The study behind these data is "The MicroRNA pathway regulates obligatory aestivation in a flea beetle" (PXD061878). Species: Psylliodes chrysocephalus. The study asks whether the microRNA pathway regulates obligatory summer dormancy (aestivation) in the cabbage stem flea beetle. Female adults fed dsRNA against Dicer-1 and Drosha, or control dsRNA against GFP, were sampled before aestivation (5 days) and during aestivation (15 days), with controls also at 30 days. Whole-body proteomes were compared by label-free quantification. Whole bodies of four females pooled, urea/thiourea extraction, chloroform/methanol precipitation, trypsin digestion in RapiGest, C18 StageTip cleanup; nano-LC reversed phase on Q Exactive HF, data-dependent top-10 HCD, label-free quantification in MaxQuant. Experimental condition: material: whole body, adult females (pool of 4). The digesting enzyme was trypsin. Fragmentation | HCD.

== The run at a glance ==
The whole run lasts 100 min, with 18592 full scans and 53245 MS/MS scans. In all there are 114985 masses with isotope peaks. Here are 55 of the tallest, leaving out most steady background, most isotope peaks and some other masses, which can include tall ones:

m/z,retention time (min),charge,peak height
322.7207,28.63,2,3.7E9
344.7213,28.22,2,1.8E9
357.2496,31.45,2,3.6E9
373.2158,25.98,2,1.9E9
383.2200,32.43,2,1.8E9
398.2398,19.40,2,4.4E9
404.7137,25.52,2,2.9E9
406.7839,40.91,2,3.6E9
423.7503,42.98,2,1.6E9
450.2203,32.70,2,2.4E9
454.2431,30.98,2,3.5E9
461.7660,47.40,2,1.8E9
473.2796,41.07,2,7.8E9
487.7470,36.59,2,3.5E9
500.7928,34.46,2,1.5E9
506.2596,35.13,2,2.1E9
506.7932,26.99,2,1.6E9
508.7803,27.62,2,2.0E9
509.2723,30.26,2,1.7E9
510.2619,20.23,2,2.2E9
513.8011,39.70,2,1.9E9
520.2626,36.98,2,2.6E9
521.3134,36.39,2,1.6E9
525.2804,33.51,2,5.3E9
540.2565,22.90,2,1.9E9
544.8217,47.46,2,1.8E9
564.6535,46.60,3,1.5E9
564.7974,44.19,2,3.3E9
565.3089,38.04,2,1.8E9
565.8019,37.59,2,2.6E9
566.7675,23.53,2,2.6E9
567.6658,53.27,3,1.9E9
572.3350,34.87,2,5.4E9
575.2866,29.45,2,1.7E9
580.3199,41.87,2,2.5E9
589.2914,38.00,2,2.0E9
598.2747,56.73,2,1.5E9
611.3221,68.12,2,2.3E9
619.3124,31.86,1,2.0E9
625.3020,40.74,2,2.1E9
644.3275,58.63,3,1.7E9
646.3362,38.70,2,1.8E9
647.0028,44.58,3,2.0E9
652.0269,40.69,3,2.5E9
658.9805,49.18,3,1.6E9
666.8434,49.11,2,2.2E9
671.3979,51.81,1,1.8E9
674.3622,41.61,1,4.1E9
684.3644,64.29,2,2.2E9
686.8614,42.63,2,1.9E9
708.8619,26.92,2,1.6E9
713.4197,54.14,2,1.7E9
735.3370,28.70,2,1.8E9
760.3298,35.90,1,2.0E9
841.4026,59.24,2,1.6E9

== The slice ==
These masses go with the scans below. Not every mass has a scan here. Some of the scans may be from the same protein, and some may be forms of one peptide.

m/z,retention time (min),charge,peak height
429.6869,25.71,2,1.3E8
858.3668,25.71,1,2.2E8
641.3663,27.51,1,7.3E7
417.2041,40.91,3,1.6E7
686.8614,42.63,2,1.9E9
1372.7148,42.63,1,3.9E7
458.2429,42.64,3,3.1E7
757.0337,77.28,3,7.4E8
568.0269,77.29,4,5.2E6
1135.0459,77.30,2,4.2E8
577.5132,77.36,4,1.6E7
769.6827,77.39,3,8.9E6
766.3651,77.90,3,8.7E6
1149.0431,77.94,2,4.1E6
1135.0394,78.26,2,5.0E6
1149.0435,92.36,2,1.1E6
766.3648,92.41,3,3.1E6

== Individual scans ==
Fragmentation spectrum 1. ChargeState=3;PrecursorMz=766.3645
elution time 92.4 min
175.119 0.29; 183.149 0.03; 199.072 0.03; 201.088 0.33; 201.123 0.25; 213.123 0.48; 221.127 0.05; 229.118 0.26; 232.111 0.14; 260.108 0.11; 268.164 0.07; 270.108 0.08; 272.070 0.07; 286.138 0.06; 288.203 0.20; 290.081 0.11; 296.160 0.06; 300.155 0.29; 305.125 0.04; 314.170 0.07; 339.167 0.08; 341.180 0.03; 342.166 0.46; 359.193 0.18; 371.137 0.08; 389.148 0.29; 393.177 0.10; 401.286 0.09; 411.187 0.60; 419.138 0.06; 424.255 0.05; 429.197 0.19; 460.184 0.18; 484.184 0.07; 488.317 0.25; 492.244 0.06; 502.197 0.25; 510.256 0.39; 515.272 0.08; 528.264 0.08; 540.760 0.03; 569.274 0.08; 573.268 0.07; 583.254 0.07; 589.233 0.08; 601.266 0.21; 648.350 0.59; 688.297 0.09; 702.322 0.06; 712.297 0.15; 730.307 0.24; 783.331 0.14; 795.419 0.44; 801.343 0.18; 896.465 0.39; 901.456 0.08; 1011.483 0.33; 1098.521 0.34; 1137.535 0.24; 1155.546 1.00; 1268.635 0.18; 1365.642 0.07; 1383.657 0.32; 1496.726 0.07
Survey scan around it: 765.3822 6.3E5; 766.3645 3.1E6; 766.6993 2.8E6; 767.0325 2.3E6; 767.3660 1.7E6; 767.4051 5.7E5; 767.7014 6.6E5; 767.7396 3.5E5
Annotation: [(175.119, "y1+ +R"), (288.203, "y2+ +I"), (401.286, "y3+ +L"), (488.317, "y4+ +S"), (648.350, "y5+ +C[Carbamidomethyl]"), (795.419, "y6+ +F"), (896.465, "y7+ +T"), (1098.521, "y9+ +SD"), (1155.546, "y10+ +G"), (1268.635, "y11+ +I"), (1383.657, "y12+ +D"), (213.123, "b2+ +[Formyl]-IA"), (342.166, "b3+ +E"), (502.197, "b4+ +C[Carbamidomethyl]"), (601.266, "b5+ +V"), (730.307, "b6+ +E"), (801.343, "b7+ +A"), (540.760, "y9-H2O++"), (1137.535, "y10-H2O+"), (569.274, "y10-H2O++"), (1365.642, "y12-H2O+"), (484.184, "b4-H2O+"), (583.254, "b5-H2O+"), (712.297, "b6-H2O+"), (783.331, "b7-H2O+"), (314.170, "a3+"), (573.268, "a5+"), (201.088, "int. AE"), (201.123, "int. SL"), (229.118, "int. VE"), (232.111, "int. C[Carbamidomethyl]V-CO"), (260.108, "int. C[Carbamidomethyl]V"), (272.070, "int. EC[Carbamidomethyl]-H2O"), (286.138, "int. DIG"), (290.081, "int. EC[Carbamidomethyl]"), (300.155, "int. VEA"), (371.137, "int. EC[Carbamidomethyl]V-H2O"), (389.148, "int. EC[Carbamidomethyl]V"), (429.197, "int. EAID"), (460.184, "int. AEC[Carbamidomethyl]V")]
Peptide: [Formyl]-IAEC[Carbamidomethyl]VEAIDIGSDTFC[Carbamidomethyl]SLIR
Estimated confidence: probable, 85%

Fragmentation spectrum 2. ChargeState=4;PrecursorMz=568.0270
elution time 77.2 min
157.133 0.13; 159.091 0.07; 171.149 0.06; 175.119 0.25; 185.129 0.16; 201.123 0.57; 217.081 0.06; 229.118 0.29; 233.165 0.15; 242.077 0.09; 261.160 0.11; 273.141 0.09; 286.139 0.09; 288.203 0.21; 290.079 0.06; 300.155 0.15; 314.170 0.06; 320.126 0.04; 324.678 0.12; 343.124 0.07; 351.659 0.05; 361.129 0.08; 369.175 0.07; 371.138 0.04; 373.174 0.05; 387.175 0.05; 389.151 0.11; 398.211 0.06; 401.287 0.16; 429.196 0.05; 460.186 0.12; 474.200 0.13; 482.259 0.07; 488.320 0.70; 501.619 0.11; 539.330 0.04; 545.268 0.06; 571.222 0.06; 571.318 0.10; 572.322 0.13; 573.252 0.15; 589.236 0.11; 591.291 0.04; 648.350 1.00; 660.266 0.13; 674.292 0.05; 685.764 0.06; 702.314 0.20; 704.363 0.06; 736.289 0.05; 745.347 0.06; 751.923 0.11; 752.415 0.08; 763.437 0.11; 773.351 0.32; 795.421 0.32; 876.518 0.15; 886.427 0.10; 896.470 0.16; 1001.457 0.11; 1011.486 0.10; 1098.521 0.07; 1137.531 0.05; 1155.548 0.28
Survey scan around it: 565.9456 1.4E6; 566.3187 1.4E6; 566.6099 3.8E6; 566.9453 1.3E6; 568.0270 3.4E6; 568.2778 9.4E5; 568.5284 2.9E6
Against scan 1, the neutral mass is about 27.99 Da lighter. Shared peaks include that scan's y2+, y3+, y4+, y5+, y6+, y7+, y9+ and y10+. Shifted by that mass: scan 1's b2+ to 185.129, b3+ to 314.170, b4+ to 474.200, b6+ to 702.314, b7+ to 773.351.
Annotation: [(175.119, "y1+ +R"), (288.203, "y2+ +I"), (401.287, "y3+ +L"), (488.320, "y4+ +S"), (648.350, "y5+ +C[Carbamidomethyl]"), (324.678, "y5++"), (795.421, "y6+ +F"), (398.211, "y6++"), (896.470, "y7+ +T"), (1011.486, "y8+ +D"), (1098.521, "y9+ +S"), (1155.548, "y10+ +G"), (185.129, "b2+ +IA"), (314.170, "b3+ +E"), (474.200, "b4+ +C[Carbamidomethyl]"), (702.314, "b6+ +VE"), (773.351, "b7+ +A"), (886.427, "b8+ +I"), (1001.457, "b9+ +D"), (1137.531, "y10-H2O+"), (157.133, "a2+"), (201.123, "int. SL"), (217.081, "int. DT"), (229.118, "int. VE"), (286.139, "int. DIG"), (290.079, "int. EC[Carbamidomethyl]"), (300.155, "int. VEA"), (371.138, "int. EC[Carbamidomethyl]V-H2O"), (373.174, "int. DIGS"), (389.151, "int. EC[Carbamidomethyl]V"), (429.196, "int. EAID"), (460.186, "int. AEC[Carbamidomethyl]V")]
Peptide: IAEC[Carbamidomethyl]VEAIDIGSDTFC[Carbamidomethyl]SLIR
Estimated confidence: secure, 99%

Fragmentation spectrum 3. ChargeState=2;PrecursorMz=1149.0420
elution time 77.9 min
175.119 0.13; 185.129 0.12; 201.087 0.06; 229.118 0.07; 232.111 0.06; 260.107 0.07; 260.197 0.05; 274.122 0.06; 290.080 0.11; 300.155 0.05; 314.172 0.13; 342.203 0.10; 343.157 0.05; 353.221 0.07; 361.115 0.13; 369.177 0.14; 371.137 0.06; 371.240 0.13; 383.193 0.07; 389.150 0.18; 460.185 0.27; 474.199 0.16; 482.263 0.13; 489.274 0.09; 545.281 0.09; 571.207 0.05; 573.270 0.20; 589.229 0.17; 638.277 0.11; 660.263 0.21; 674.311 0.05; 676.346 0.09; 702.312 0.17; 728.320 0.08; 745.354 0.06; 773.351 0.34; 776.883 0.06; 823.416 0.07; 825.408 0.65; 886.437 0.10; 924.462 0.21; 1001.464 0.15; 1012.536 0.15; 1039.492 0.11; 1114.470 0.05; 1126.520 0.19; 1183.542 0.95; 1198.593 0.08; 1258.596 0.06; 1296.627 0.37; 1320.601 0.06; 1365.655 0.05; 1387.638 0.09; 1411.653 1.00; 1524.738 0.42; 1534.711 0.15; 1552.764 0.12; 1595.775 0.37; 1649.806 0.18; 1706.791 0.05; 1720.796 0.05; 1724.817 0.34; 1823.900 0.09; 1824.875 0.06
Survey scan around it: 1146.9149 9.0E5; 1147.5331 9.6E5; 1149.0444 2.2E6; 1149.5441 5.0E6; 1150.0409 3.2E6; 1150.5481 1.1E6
Against scan 2, the neutral mass is about 27.99 Da heavier. Recurring here: scan 2's b2+, b3+, b4+, b6+, b7+, b8+, b9+ and y1+. Moved by the same mass: that scan's y5+ to 676.346, y6+ to 823.416, y7+ to 924.462, y8+ to 1039.492, y9+ to 1126.520.
Annotation: [(175.119, "y1+ +R"), (676.346, "y5+"), (823.416, "y6+ +F"), (924.462, "y7+ +T"), (1039.492, "y8+ +D"), (1126.520, "y9+ +S"), (1183.542, "y10+ +G"), (1296.627, "y11+ +I"), (1411.653, "y12+ +D"), (1524.738, "y13+ +I"), (1595.775, "y14+ +A"), (1724.817, "y15+ +E"), (1823.900, "y16+ +V"), (185.129, "b2+ +IA"), (314.172, "b3+ +E"), (474.199, "b4+ +C[Carbamidomethyl]"), (573.270, "b5+ +V"), (702.312, "b6+ +E"), (773.351, "b7+ +A"), (886.437, "b8+ +I"), (1001.464, "b9+ +D"), (1258.596, "b12+ +IGS"), (745.354, "a7+"), (201.087, "int. AE"), (229.118, "int. VE"), (232.111, "int. C[Carbamidomethyl]V-CO"), (260.107, "int. C[Carbamidomethyl]V"), (290.080, "int. EC[Carbamidomethyl]"), (300.155, "int. VEA"), (342.203, "int. IDI"), (361.115, "int. AEC[Carbamidomethyl]"), (371.137, "int. EC[Carbamidomethyl]V-H2O"), (389.150, "int. EC[Carbamidomethyl]V"), (460.185, "int. AEC[Carbamidomethyl]V")]
Peptide: IAEC[Carbamidomethyl]VEAIDIGSDTFC[Carbamidomethyl]S[Formyl]LIR
Estimated confidence: probable, 85%

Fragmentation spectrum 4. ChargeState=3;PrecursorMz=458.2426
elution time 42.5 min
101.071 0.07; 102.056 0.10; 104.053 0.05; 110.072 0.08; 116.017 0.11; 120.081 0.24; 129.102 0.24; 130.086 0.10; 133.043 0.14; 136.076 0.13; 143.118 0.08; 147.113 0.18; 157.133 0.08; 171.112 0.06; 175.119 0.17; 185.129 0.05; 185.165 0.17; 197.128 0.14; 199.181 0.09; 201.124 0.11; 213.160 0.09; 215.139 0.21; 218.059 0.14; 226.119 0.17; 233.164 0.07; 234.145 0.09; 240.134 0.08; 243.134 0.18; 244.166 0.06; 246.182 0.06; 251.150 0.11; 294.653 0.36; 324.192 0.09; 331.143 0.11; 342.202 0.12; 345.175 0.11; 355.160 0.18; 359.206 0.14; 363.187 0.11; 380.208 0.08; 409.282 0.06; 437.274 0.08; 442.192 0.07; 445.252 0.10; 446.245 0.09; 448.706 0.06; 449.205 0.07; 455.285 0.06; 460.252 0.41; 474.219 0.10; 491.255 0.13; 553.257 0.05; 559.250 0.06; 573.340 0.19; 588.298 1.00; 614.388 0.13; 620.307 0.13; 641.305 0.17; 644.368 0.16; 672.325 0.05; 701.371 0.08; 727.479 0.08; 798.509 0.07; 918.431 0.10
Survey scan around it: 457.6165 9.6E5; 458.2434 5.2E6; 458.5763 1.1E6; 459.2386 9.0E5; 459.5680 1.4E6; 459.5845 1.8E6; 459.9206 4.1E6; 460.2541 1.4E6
Annotation: [(147.113, "y1+ +K"), (234.145, "y2+ +S"), (363.187, "y3+ +E"), (588.298, "y5+ +PQ"), (294.653, "y5++"), (918.431, "y8+ +GC[Carbamidomethyl]L"), (243.134, "b2+ +EL"), (342.202, "b3+ +V"), (455.285, "b4+ +I"), (129.102, "y1-H2O+"), (130.086, "y1-NH3+"), (345.175, "y3-H2O+"), (474.219, "y4-NH3+"), (324.192, "b3-H2O+"), (437.274, "b4-H2O+"), (102.056, "a1+"), (215.139, "a2+"), (331.143, "int. IGC[Carbamidomethyl]"), (355.160, "int. PQE"), (442.192, "int. PQES"), (101.071, "immonium Q"), (133.043, "immonium C(cam)")]
Peptide: ELVIGC[Carbamidomethyl]LPQESK
Estimated confidence: secure, 99%

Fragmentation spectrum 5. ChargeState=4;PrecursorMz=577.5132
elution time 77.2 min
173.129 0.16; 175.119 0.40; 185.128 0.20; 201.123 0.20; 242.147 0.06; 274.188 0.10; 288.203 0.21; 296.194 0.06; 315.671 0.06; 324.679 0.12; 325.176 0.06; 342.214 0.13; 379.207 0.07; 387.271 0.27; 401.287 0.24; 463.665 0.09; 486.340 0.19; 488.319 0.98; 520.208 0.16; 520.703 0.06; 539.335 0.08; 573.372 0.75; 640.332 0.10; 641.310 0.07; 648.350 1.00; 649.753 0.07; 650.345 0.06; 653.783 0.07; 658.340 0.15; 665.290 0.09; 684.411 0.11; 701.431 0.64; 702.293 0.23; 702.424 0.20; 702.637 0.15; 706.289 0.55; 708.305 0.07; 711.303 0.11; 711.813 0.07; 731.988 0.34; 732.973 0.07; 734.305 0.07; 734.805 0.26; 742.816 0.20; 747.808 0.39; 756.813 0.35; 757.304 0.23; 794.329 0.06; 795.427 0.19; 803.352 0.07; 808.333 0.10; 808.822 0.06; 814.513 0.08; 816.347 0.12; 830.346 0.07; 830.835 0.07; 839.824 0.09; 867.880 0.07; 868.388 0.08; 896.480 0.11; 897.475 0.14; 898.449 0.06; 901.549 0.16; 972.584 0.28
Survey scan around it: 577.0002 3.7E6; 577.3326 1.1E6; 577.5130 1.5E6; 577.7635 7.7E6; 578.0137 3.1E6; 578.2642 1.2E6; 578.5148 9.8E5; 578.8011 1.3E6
Compared with scan 2, this peptide measures about 37.94 Da heavier. Shared peaks include that scan's y1+, y2+, y3+, y4+, y5+, y5++, y6+ and y7+.
Annotation: [(175.119, "y1+ +R"), (288.203, "y2+ +I"), (401.287, "y3+ +L"), (488.319, "y4+ +S"), (648.350, "y5+ +C[Carbamidomethyl]"), (324.679, "y5++"), (795.427, "y6+ +F"), (896.480, "y7+ +T"), (653.783, "y11++"), (711.303, "y12++ +D"), (867.880, "y15++ +EAI"), (185.128, "b2+ +IA"), (315.671, "y5-H2O++"), (702.293, "y12-H2O++"), (868.388, "y15++ M+1")]
Peptide: IAEC[Carbamidomethyl]VEAIDIGSDTFC[Carbamidomethyl]SLIR plus a calcium ion in place of two protons (+37.947 Da), site not determined
Estimated confidence: probable, 90%

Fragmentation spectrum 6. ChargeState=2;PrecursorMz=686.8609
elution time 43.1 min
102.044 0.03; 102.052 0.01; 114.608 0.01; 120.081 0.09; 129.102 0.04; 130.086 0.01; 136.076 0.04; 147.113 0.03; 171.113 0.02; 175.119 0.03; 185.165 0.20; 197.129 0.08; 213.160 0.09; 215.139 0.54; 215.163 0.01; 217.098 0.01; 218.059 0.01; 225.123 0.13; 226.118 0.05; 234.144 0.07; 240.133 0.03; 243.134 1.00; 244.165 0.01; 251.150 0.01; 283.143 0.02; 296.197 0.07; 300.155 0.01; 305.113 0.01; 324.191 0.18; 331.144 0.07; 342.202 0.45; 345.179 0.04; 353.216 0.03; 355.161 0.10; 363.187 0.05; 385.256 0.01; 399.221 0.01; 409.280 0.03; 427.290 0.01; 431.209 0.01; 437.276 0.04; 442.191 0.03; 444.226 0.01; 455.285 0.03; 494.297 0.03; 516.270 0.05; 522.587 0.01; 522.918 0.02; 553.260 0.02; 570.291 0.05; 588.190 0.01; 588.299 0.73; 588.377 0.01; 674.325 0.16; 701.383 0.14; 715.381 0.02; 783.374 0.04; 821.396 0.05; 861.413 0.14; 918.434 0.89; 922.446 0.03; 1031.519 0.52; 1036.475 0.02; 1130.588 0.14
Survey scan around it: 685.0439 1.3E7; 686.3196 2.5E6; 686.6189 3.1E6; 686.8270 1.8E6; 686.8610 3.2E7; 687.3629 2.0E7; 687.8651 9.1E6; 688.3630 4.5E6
Same neutral mass as scan 4, at another charge. Recurring here: scan 4's b2+, b3+, b4+, y1+, y2+, y3+, y5+ and y8+.
Annotation: [(147.113, "y1+ +K"), (234.144, "y2+ +S"), (363.187, "y3+ +E"), (588.299, "y5+ +PQ"), (701.383, "y6+ +L"), (861.413, "y7+ +C[Carbamidomethyl]"), (431.209, "y7++"), (918.434, "y8+ +G"), (1031.519, "y9+ +I"), (1130.588, "y10+ +V"), (243.134, "b2+ +EL"), (342.202, "b3+ +V"), (455.285, "b4+ +I"), (129.102, "y1-H2O+"), (130.086, "y1-NH3+"), (345.179, "y3-H2O+"), (570.291, "y5-H2O+"), (225.123, "b2-H2O+"), (324.191, "b3-H2O+"), (437.276, "b4-H2O+"), (494.297, "b5-H2O+"), (215.139, "a2+"), (427.290, "a4+"), (171.113, "int. IG"), (185.165, "int. LV-CO"), (213.160, "int. LV"), (218.059, "int. GC[Carbamidomethyl]"), (226.118, "int. PQ"), (331.144, "int. IGC[Carbamidomethyl]"), (355.161, "int. PQE"), (442.191, "int. PQES"), (444.226, "int. IGC[Carbamidomethyl]L")]
Peptide: ELVIGC[Carbamidomethyl]LPQESK
Estimated confidence: secure, 99%

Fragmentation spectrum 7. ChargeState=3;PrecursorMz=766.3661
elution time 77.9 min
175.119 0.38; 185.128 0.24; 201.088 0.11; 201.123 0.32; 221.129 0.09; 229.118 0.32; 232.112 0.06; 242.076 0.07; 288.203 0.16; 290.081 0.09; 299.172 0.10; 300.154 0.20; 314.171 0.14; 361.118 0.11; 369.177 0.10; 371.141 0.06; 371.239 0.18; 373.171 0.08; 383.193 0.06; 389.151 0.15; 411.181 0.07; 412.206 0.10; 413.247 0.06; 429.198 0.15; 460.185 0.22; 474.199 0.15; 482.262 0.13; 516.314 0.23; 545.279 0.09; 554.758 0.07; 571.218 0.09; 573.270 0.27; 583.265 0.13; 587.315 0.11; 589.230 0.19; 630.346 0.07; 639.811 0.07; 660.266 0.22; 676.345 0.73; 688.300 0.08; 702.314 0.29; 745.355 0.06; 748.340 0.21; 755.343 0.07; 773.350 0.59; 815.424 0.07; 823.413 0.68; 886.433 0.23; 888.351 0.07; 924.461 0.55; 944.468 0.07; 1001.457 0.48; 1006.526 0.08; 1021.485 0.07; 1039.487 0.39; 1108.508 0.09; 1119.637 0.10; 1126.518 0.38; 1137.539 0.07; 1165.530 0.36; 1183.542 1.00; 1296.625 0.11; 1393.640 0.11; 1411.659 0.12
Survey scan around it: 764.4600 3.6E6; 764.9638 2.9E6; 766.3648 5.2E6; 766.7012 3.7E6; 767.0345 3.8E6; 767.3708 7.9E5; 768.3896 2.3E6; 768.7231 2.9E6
Same neutral mass as scan 3, in a different charge state and at about the same time. Shared peaks include scan 3's y5+, y6+, y7+, y8+, y9+, y10+, y11+ and y12+.
Annotation: [(175.119, "y1+ +R"), (288.203, "y2+ +I"), (516.314, "y4+ +S[Formyl]L"), (676.345, "y5+ +C[Carbamidomethyl]"), (823.413, "y6+ +F"), (412.206, "y6++"), (924.461, "y7+ +T"), (1039.487, "y8+ +D"), (1126.518, "y9+ +S"), (1183.542, "y10+ +G"), (1296.625, "y11+ +I"), (1411.659, "y12+ +D"), (185.128, "b2+ +IA"), (314.171, "b3+ +E"), (474.199, "b4+ +C[Carbamidomethyl]"), (573.270, "b5+ +V"), (702.314, "b6+ +E"), (773.350, "b7+ +A"), (886.433, "b8+ +I"), (1001.457, "b9+ +D"), (1021.485, "y8-H2O+"), (1108.508, "y9-H2O+"), (554.758, "y9-H2O++"), (1165.530, "y10-H2O+"), (583.265, "y10-H2O++"), (639.811, "y11-H2O++"), (1393.640, "y12-H2O+"), (755.343, "b7-H2O+"), (545.279, "a5+"), (745.355, "a7+"), (201.088, "int. AE"), (201.123, "int. VE-CO"), (229.118, "int. VE"), (290.081, "int. EC[Carbamidomethyl]"), (300.154, "int. VEA"), (361.118, "int. AEC[Carbamidomethyl]"), (371.141, "int. EC[Carbamidomethyl]V-H2O"), (373.171, "int. DIGS"), (389.151, "int. EC[Carbamidomethyl]V"), (429.198, "int. EAID"), (460.185, "int. AEC[Carbamidomethyl]V")]
Peptide: IAEC[Carbamidomethyl]VEAIDIGSDTFC[Carbamidomethyl]S[Formyl]LIR
Estimated confidence: probable, 85%

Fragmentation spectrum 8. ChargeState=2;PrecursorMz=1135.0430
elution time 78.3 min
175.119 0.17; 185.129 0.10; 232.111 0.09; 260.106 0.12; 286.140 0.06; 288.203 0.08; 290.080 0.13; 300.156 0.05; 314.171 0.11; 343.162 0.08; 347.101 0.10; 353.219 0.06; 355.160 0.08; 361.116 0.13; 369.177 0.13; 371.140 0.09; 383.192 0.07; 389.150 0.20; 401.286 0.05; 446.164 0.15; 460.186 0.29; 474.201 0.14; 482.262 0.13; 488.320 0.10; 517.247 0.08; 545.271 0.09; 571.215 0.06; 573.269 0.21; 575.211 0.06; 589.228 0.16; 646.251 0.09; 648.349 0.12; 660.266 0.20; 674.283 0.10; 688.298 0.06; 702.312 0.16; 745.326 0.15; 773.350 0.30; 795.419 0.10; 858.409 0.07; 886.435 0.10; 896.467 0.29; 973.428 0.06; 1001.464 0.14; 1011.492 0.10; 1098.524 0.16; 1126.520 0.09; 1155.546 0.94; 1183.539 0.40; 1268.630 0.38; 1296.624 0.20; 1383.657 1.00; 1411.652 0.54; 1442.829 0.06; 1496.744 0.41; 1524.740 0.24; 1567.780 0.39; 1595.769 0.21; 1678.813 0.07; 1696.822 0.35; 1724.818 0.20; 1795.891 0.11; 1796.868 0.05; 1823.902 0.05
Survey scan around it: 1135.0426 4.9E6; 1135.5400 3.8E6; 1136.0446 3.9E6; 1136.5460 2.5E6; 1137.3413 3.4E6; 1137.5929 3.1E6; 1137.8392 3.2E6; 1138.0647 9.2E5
Same neutral mass as scan 2, in a different charge state. Recurring here: that scan's y3+, y4+, y5+, y6+, y7+, y8+, y9+ and y10+.
Annotation: [(175.119, "y1+ +R"), (288.203, "y2+ +I"), (401.286, "y3+ +L"), (488.320, "y4+ +S"), (648.349, "y5+ +C[Carbamidomethyl]"), (795.419, "y6+ +F"), (896.467, "y7+ +T"), (1011.492, "y8+ +D"), (1098.524, "y9+ +S"), (1155.546, "y10+ +G"), (1268.630, "y11+ +I"), (1383.657, "y12+ +D"), (1496.744, "y13+ +I"), (1567.780, "y14+ +A"), (1696.822, "y15+ +E"), (1795.891, "y16+ +V"), (185.129, "b2+ +IA"), (314.171, "b3+ +E"), (474.201, "b4+ +C[Carbamidomethyl]"), (573.269, "b5+ +V"), (702.312, "b6+ +E"), (773.350, "b7+ +A"), (886.435, "b8+ +I"), (1001.464, "b9+ +D"), (1678.813, "y15-H2O+"), (232.111, "int. C[Carbamidomethyl]V-CO"), (260.106, "int. C[Carbamidomethyl]V"), (286.140, "int. DIG"), (290.080, "int. EC[Carbamidomethyl]"), (300.156, "int. VEA"), (361.116, "int. AEC[Carbamidomethyl]"), (371.140, "int. EC[Carbamidomethyl]V-H2O"), (389.150, "int. EC[Carbamidomethyl]V"), (460.186, "int. AEC[Carbamidomethyl]V")]
Peptide: IAEC[Carbamidomethyl]VEAIDIGSDTFC[Carbamidomethyl]SLIR
Estimated confidence: secure, 99%

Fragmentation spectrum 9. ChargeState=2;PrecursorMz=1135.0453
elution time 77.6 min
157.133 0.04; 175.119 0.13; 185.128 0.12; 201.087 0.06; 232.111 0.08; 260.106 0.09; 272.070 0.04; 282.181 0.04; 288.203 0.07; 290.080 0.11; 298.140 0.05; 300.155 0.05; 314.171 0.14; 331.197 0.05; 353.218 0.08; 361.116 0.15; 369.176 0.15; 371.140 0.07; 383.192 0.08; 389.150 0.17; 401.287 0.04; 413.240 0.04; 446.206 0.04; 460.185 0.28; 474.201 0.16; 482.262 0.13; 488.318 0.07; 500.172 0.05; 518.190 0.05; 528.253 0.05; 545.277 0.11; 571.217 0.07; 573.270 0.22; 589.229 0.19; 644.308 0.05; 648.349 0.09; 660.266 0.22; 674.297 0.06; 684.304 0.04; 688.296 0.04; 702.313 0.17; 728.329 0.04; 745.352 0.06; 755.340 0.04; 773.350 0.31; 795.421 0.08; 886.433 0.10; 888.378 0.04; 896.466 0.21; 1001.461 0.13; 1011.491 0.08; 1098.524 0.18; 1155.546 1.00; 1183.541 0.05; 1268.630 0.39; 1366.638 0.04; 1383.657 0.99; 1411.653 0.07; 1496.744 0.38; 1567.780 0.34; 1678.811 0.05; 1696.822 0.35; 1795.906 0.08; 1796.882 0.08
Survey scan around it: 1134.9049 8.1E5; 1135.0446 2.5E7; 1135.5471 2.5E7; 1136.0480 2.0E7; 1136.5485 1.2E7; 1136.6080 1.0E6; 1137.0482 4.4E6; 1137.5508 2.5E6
The same neutral mass as scan 2, in a different charge state and at about the same time. Shared peaks include that scan's y3+, y4+, y5+, y6+, y7+, y8+, y9+ and y10+.
Annotation: [(175.119, "y1+ +R"), (288.203, "y2+ +I"), (401.287, "y3+ +L"), (488.318, "y4+ +S"), (648.349, "y5+ +C[Carbamidomethyl]"), (795.421, "y6+ +F"), (896.466, "y7+ +T"), (1011.491, "y8+ +D"), (1098.524, "y9+ +S"), (1155.546, "y10+ +G"), (1268.630, "y11+ +I"), (1383.657, "y12+ +D"), (1496.744, "y13+ +I"), (1567.780, "y14+ +A"), (1696.822, "y15+ +E"), (185.128, "b2+ +IA"), (314.171, "b3+ +E"), (474.201, "b4+ +C[Carbamidomethyl]"), (573.270, "b5+ +V"), (702.313, "b6+ +E"), (773.350, "b7+ +A"), (886.433, "b8+ +I"), (1001.461, "b9+ +D"), (1366.638, "y12-NH3+"), (1678.811, "y15-H2O+"), (684.304, "b6-H2O+"), (755.340, "b7-H2O+"), (157.133, "a2+"), (446.206, "a4+"), (545.277, "a5+"), (745.352, "a7+"), (201.087, "int. AE"), (232.111, "int. C[Carbamidomethyl]V-CO"), (260.106, "int. C[Carbamidomethyl]V"), (272.070, "int. EC[Carbamidomethyl]-H2O"), (290.080, "int. EC[Carbamidomethyl]"), (300.155, "int. VEA"), (361.116, "int. AEC[Carbamidomethyl]"), (371.140, "int. EC[Carbamidomethyl]V-H2O"), (389.150, "int. EC[Carbamidomethyl]V"), (413.240, "int. VEAI"), (460.185, "int. AEC[Carbamidomethyl]V"), (518.190, "int. EC[Carbamidomethyl]VE")]
Peptide: IAEC[Carbamidomethyl]VEAIDIGSDTFC[Carbamidomethyl]SLIR
Estimated confidence: secure, 99%

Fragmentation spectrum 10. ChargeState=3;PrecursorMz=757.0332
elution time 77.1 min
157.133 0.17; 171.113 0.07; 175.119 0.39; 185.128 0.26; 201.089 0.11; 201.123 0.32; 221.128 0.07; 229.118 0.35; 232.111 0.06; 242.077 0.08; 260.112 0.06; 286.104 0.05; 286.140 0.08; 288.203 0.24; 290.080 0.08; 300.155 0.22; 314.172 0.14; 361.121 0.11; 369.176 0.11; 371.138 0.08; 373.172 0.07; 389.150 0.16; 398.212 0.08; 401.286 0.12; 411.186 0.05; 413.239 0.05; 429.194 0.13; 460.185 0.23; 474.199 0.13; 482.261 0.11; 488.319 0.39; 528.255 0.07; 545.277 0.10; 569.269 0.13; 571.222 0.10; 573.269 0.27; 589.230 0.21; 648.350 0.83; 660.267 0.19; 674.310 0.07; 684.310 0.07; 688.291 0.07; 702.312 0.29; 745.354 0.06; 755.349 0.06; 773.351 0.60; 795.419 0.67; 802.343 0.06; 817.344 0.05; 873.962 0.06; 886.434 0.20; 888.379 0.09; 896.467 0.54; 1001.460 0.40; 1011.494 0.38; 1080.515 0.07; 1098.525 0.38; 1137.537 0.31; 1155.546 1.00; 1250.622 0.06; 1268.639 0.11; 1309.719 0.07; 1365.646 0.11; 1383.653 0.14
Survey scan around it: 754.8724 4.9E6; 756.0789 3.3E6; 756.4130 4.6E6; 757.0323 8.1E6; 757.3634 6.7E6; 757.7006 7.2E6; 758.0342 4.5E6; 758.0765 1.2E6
Same neutral mass as scan 2, at another charge and at about the same time. Recurring here: scan 2's y4+, y5+, y6+, y6++, y7+, y8+, y9+ and y10+.
Annotation: [(175.119, "y1+ +R"), (288.203, "y2+ +I"), (401.286, "y3+ +L"), (488.319, "y4+ +S"), (648.350, "y5+ +C[Carbamidomethyl]"), (795.419, "y6+ +F"), (398.212, "y6++"), (896.467, "y7+ +T"), (1011.494, "y8+ +D"), (1098.525, "y9+ +S"), (1155.546, "y10+ +G"), (1268.639, "y11+ +I"), (1383.653, "y12+ +D"), (185.128, "b2+ +IA"), (314.172, "b3+ +E"), (474.199, "b4+ +C[Carbamidomethyl]"), (573.269, "b5+ +V"), (702.312, "b6+ +E"), (773.351, "b7+ +A"), (886.434, "b8+ +I"), (1001.460, "b9+ +D"), (1080.515, "y9-H2O+"), (1137.537, "y10-H2O+"), (569.269, "y10-H2O++"), (1250.622, "y11-H2O+"), (1365.646, "y12-H2O+"), (157.133, "a2+"), (545.277, "a5+"), (745.354, "a7+"), (171.113, "int. IG"), (201.089, "int. AE"), (201.123, "int. SL"), (229.118, "int. VE"), (286.140, "int. DIG"), (290.080, "int. EC[Carbamidomethyl]"), (300.155, "int. VEA"), (361.121, "int. AEC[Carbamidomethyl]"), (371.138, "int. EC[Carbamidomethyl]V-H2O"), (373.172, "int. DIGS"), (389.150, "int. EC[Carbamidomethyl]V"), (413.239, "int. VEAI"), (460.185, "int. AEC[Carbamidomethyl]V")]
Peptide: IAEC[Carbamidomethyl]VEAIDIGSDTFC[Carbamidomethyl]SLIR
Estimated confidence: secure, 99%

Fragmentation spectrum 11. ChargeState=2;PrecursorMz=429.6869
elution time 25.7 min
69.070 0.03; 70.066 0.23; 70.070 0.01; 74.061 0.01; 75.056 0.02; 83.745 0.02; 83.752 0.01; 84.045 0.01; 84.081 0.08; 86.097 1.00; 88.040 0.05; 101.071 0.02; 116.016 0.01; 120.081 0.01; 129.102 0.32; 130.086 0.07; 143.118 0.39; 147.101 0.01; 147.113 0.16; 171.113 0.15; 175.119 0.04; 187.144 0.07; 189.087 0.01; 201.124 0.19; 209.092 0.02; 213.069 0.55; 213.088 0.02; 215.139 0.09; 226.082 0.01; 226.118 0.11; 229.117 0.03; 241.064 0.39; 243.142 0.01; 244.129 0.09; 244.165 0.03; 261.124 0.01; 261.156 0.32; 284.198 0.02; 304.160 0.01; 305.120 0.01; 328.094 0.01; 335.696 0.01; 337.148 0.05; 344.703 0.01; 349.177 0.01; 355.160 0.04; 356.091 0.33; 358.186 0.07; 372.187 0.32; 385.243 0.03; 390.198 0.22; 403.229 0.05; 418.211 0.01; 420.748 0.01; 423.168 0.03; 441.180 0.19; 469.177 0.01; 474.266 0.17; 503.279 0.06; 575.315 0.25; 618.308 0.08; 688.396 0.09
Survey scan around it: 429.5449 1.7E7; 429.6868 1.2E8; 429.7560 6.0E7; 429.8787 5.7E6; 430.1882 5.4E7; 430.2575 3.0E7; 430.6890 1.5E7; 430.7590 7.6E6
Annotation: [(147.113, "y1+ +K"), (261.156, "y2+ +N"), (390.198, "y3+ +E"), (503.279, "y4+ +I"), (618.308, "y5+ +D"), (358.186, "y6++ +P"), (241.064, "b2+ +C[Pyro-carbamidomethyl]P"), (356.091, "b3+ +D"), (469.177, "b4+ +I"), (129.102, "y1-H2O+"), (130.086, "y1-NH3+"), (244.129, "y2-NH3+"), (372.187, "y3-H2O+"), (243.142, "y4-H2O++"), (349.177, "y6-H2O++"), (116.016, "a1+"), (213.069, "a2+"), (328.094, "a3+"), (441.180, "a4+"), (201.124, "int. DI-CO"), (213.088, "int. PD"), (229.117, "int. DI"), (70.066, "immonium P"), (84.045, "immonium E-H2O"), (84.081, "immonium K-NH3"), (86.097, "immonium L/I"), (88.040, "immonium D")]
Peptide: C[Pyro-carbamidomethyl]PDIENK
Estimated confidence: probable, 90%

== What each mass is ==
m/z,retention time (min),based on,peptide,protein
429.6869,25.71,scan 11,C[Pyro-carbamidomethyl]PDIENK,Uncharacterized protein (A0A9P0CHA6)
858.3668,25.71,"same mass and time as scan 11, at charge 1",C[Pyro-carbamidomethyl]PDIENK,Uncharacterized protein (A0A9P0CHA6)
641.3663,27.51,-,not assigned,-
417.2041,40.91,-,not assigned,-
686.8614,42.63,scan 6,ELVIGC[Carbamidomethyl]LPQESK,Uncharacterized protein (A0A9P0CHA6)
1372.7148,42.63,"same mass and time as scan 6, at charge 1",ELVIGC[Carbamidomethyl]LPQESK,Uncharacterized protein (A0A9P0CHA6)
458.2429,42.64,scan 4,ELVIGC[Carbamidomethyl]LPQESK,Uncharacterized protein (A0A9P0CHA6)
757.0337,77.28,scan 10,IAEC[Carbamidomethyl]VEAIDIGSDTFC[Carbamidomethyl]SLIR,Uncharacterized protein (A0A9P0CHA6)
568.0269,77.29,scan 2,IAEC[Carbamidomethyl]VEAIDIGSDTFC[Carbamidomethyl]SLIR,Uncharacterized protein (A0A9P0CHA6)
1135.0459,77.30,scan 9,IAEC[Carbamidomethyl]VEAIDIGSDTFC[Carbamidomethyl]SLIR,Uncharacterized protein (A0A9P0CHA6)
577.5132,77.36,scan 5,"IAEC[Carbamidomethyl]VEAIDIGSDTFC[Carbamidomethyl]SLIR, carrying a calcium ion in place of two protons (+37.947 Da) at an undetermined site",Uncharacterized protein (A0A9P0CHA6)
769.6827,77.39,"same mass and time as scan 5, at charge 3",IAEC[Carbamidomethyl]VEAIDIGSDTFC[Carbamidomethyl]SLIR with a calcium ion in place of two protons (+37.947 Da); the site is not settled,Uncharacterized protein (A0A9P0CHA6)
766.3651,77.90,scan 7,IAEC[Carbamidomethyl]VEAIDIGSDTFC[Carbamidomethyl]S[Formyl]LIR,Uncharacterized protein (A0A9P0CHA6)
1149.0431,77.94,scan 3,IAEC[Carbamidomethyl]VEAIDIGSDTFC[Carbamidomethyl]S[Formyl]LIR,Uncharacterized protein (A0A9P0CHA6)
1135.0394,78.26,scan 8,IAEC[Carbamidomethyl]VEAIDIGSDTFC[Carbamidomethyl]SLIR,Uncharacterized protein (A0A9P0CHA6)
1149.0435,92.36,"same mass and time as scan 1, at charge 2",[Formyl]-IAEC[Carbamidomethyl]VEAIDIGSDTFC[Carbamidomethyl]SLIR,Uncharacterized protein (A0A9P0CHA6)
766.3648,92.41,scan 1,[Formyl]-IAEC[Carbamidomethyl]VEAIDIGSDTFC[Carbamidomethyl]SLIR,Uncharacterized protein (A0A9P0CHA6)

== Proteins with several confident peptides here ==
- Scans 1, 2, 3, 4, 5, 6, 7, 8, 9, 10 and 11: 3 peptides of Uncharacterized protein (PSYICH_LOCUS2493, A0A9P0CHA6). These scans cover residues 61-67, 75-94 and 106-117 of its 227 residues.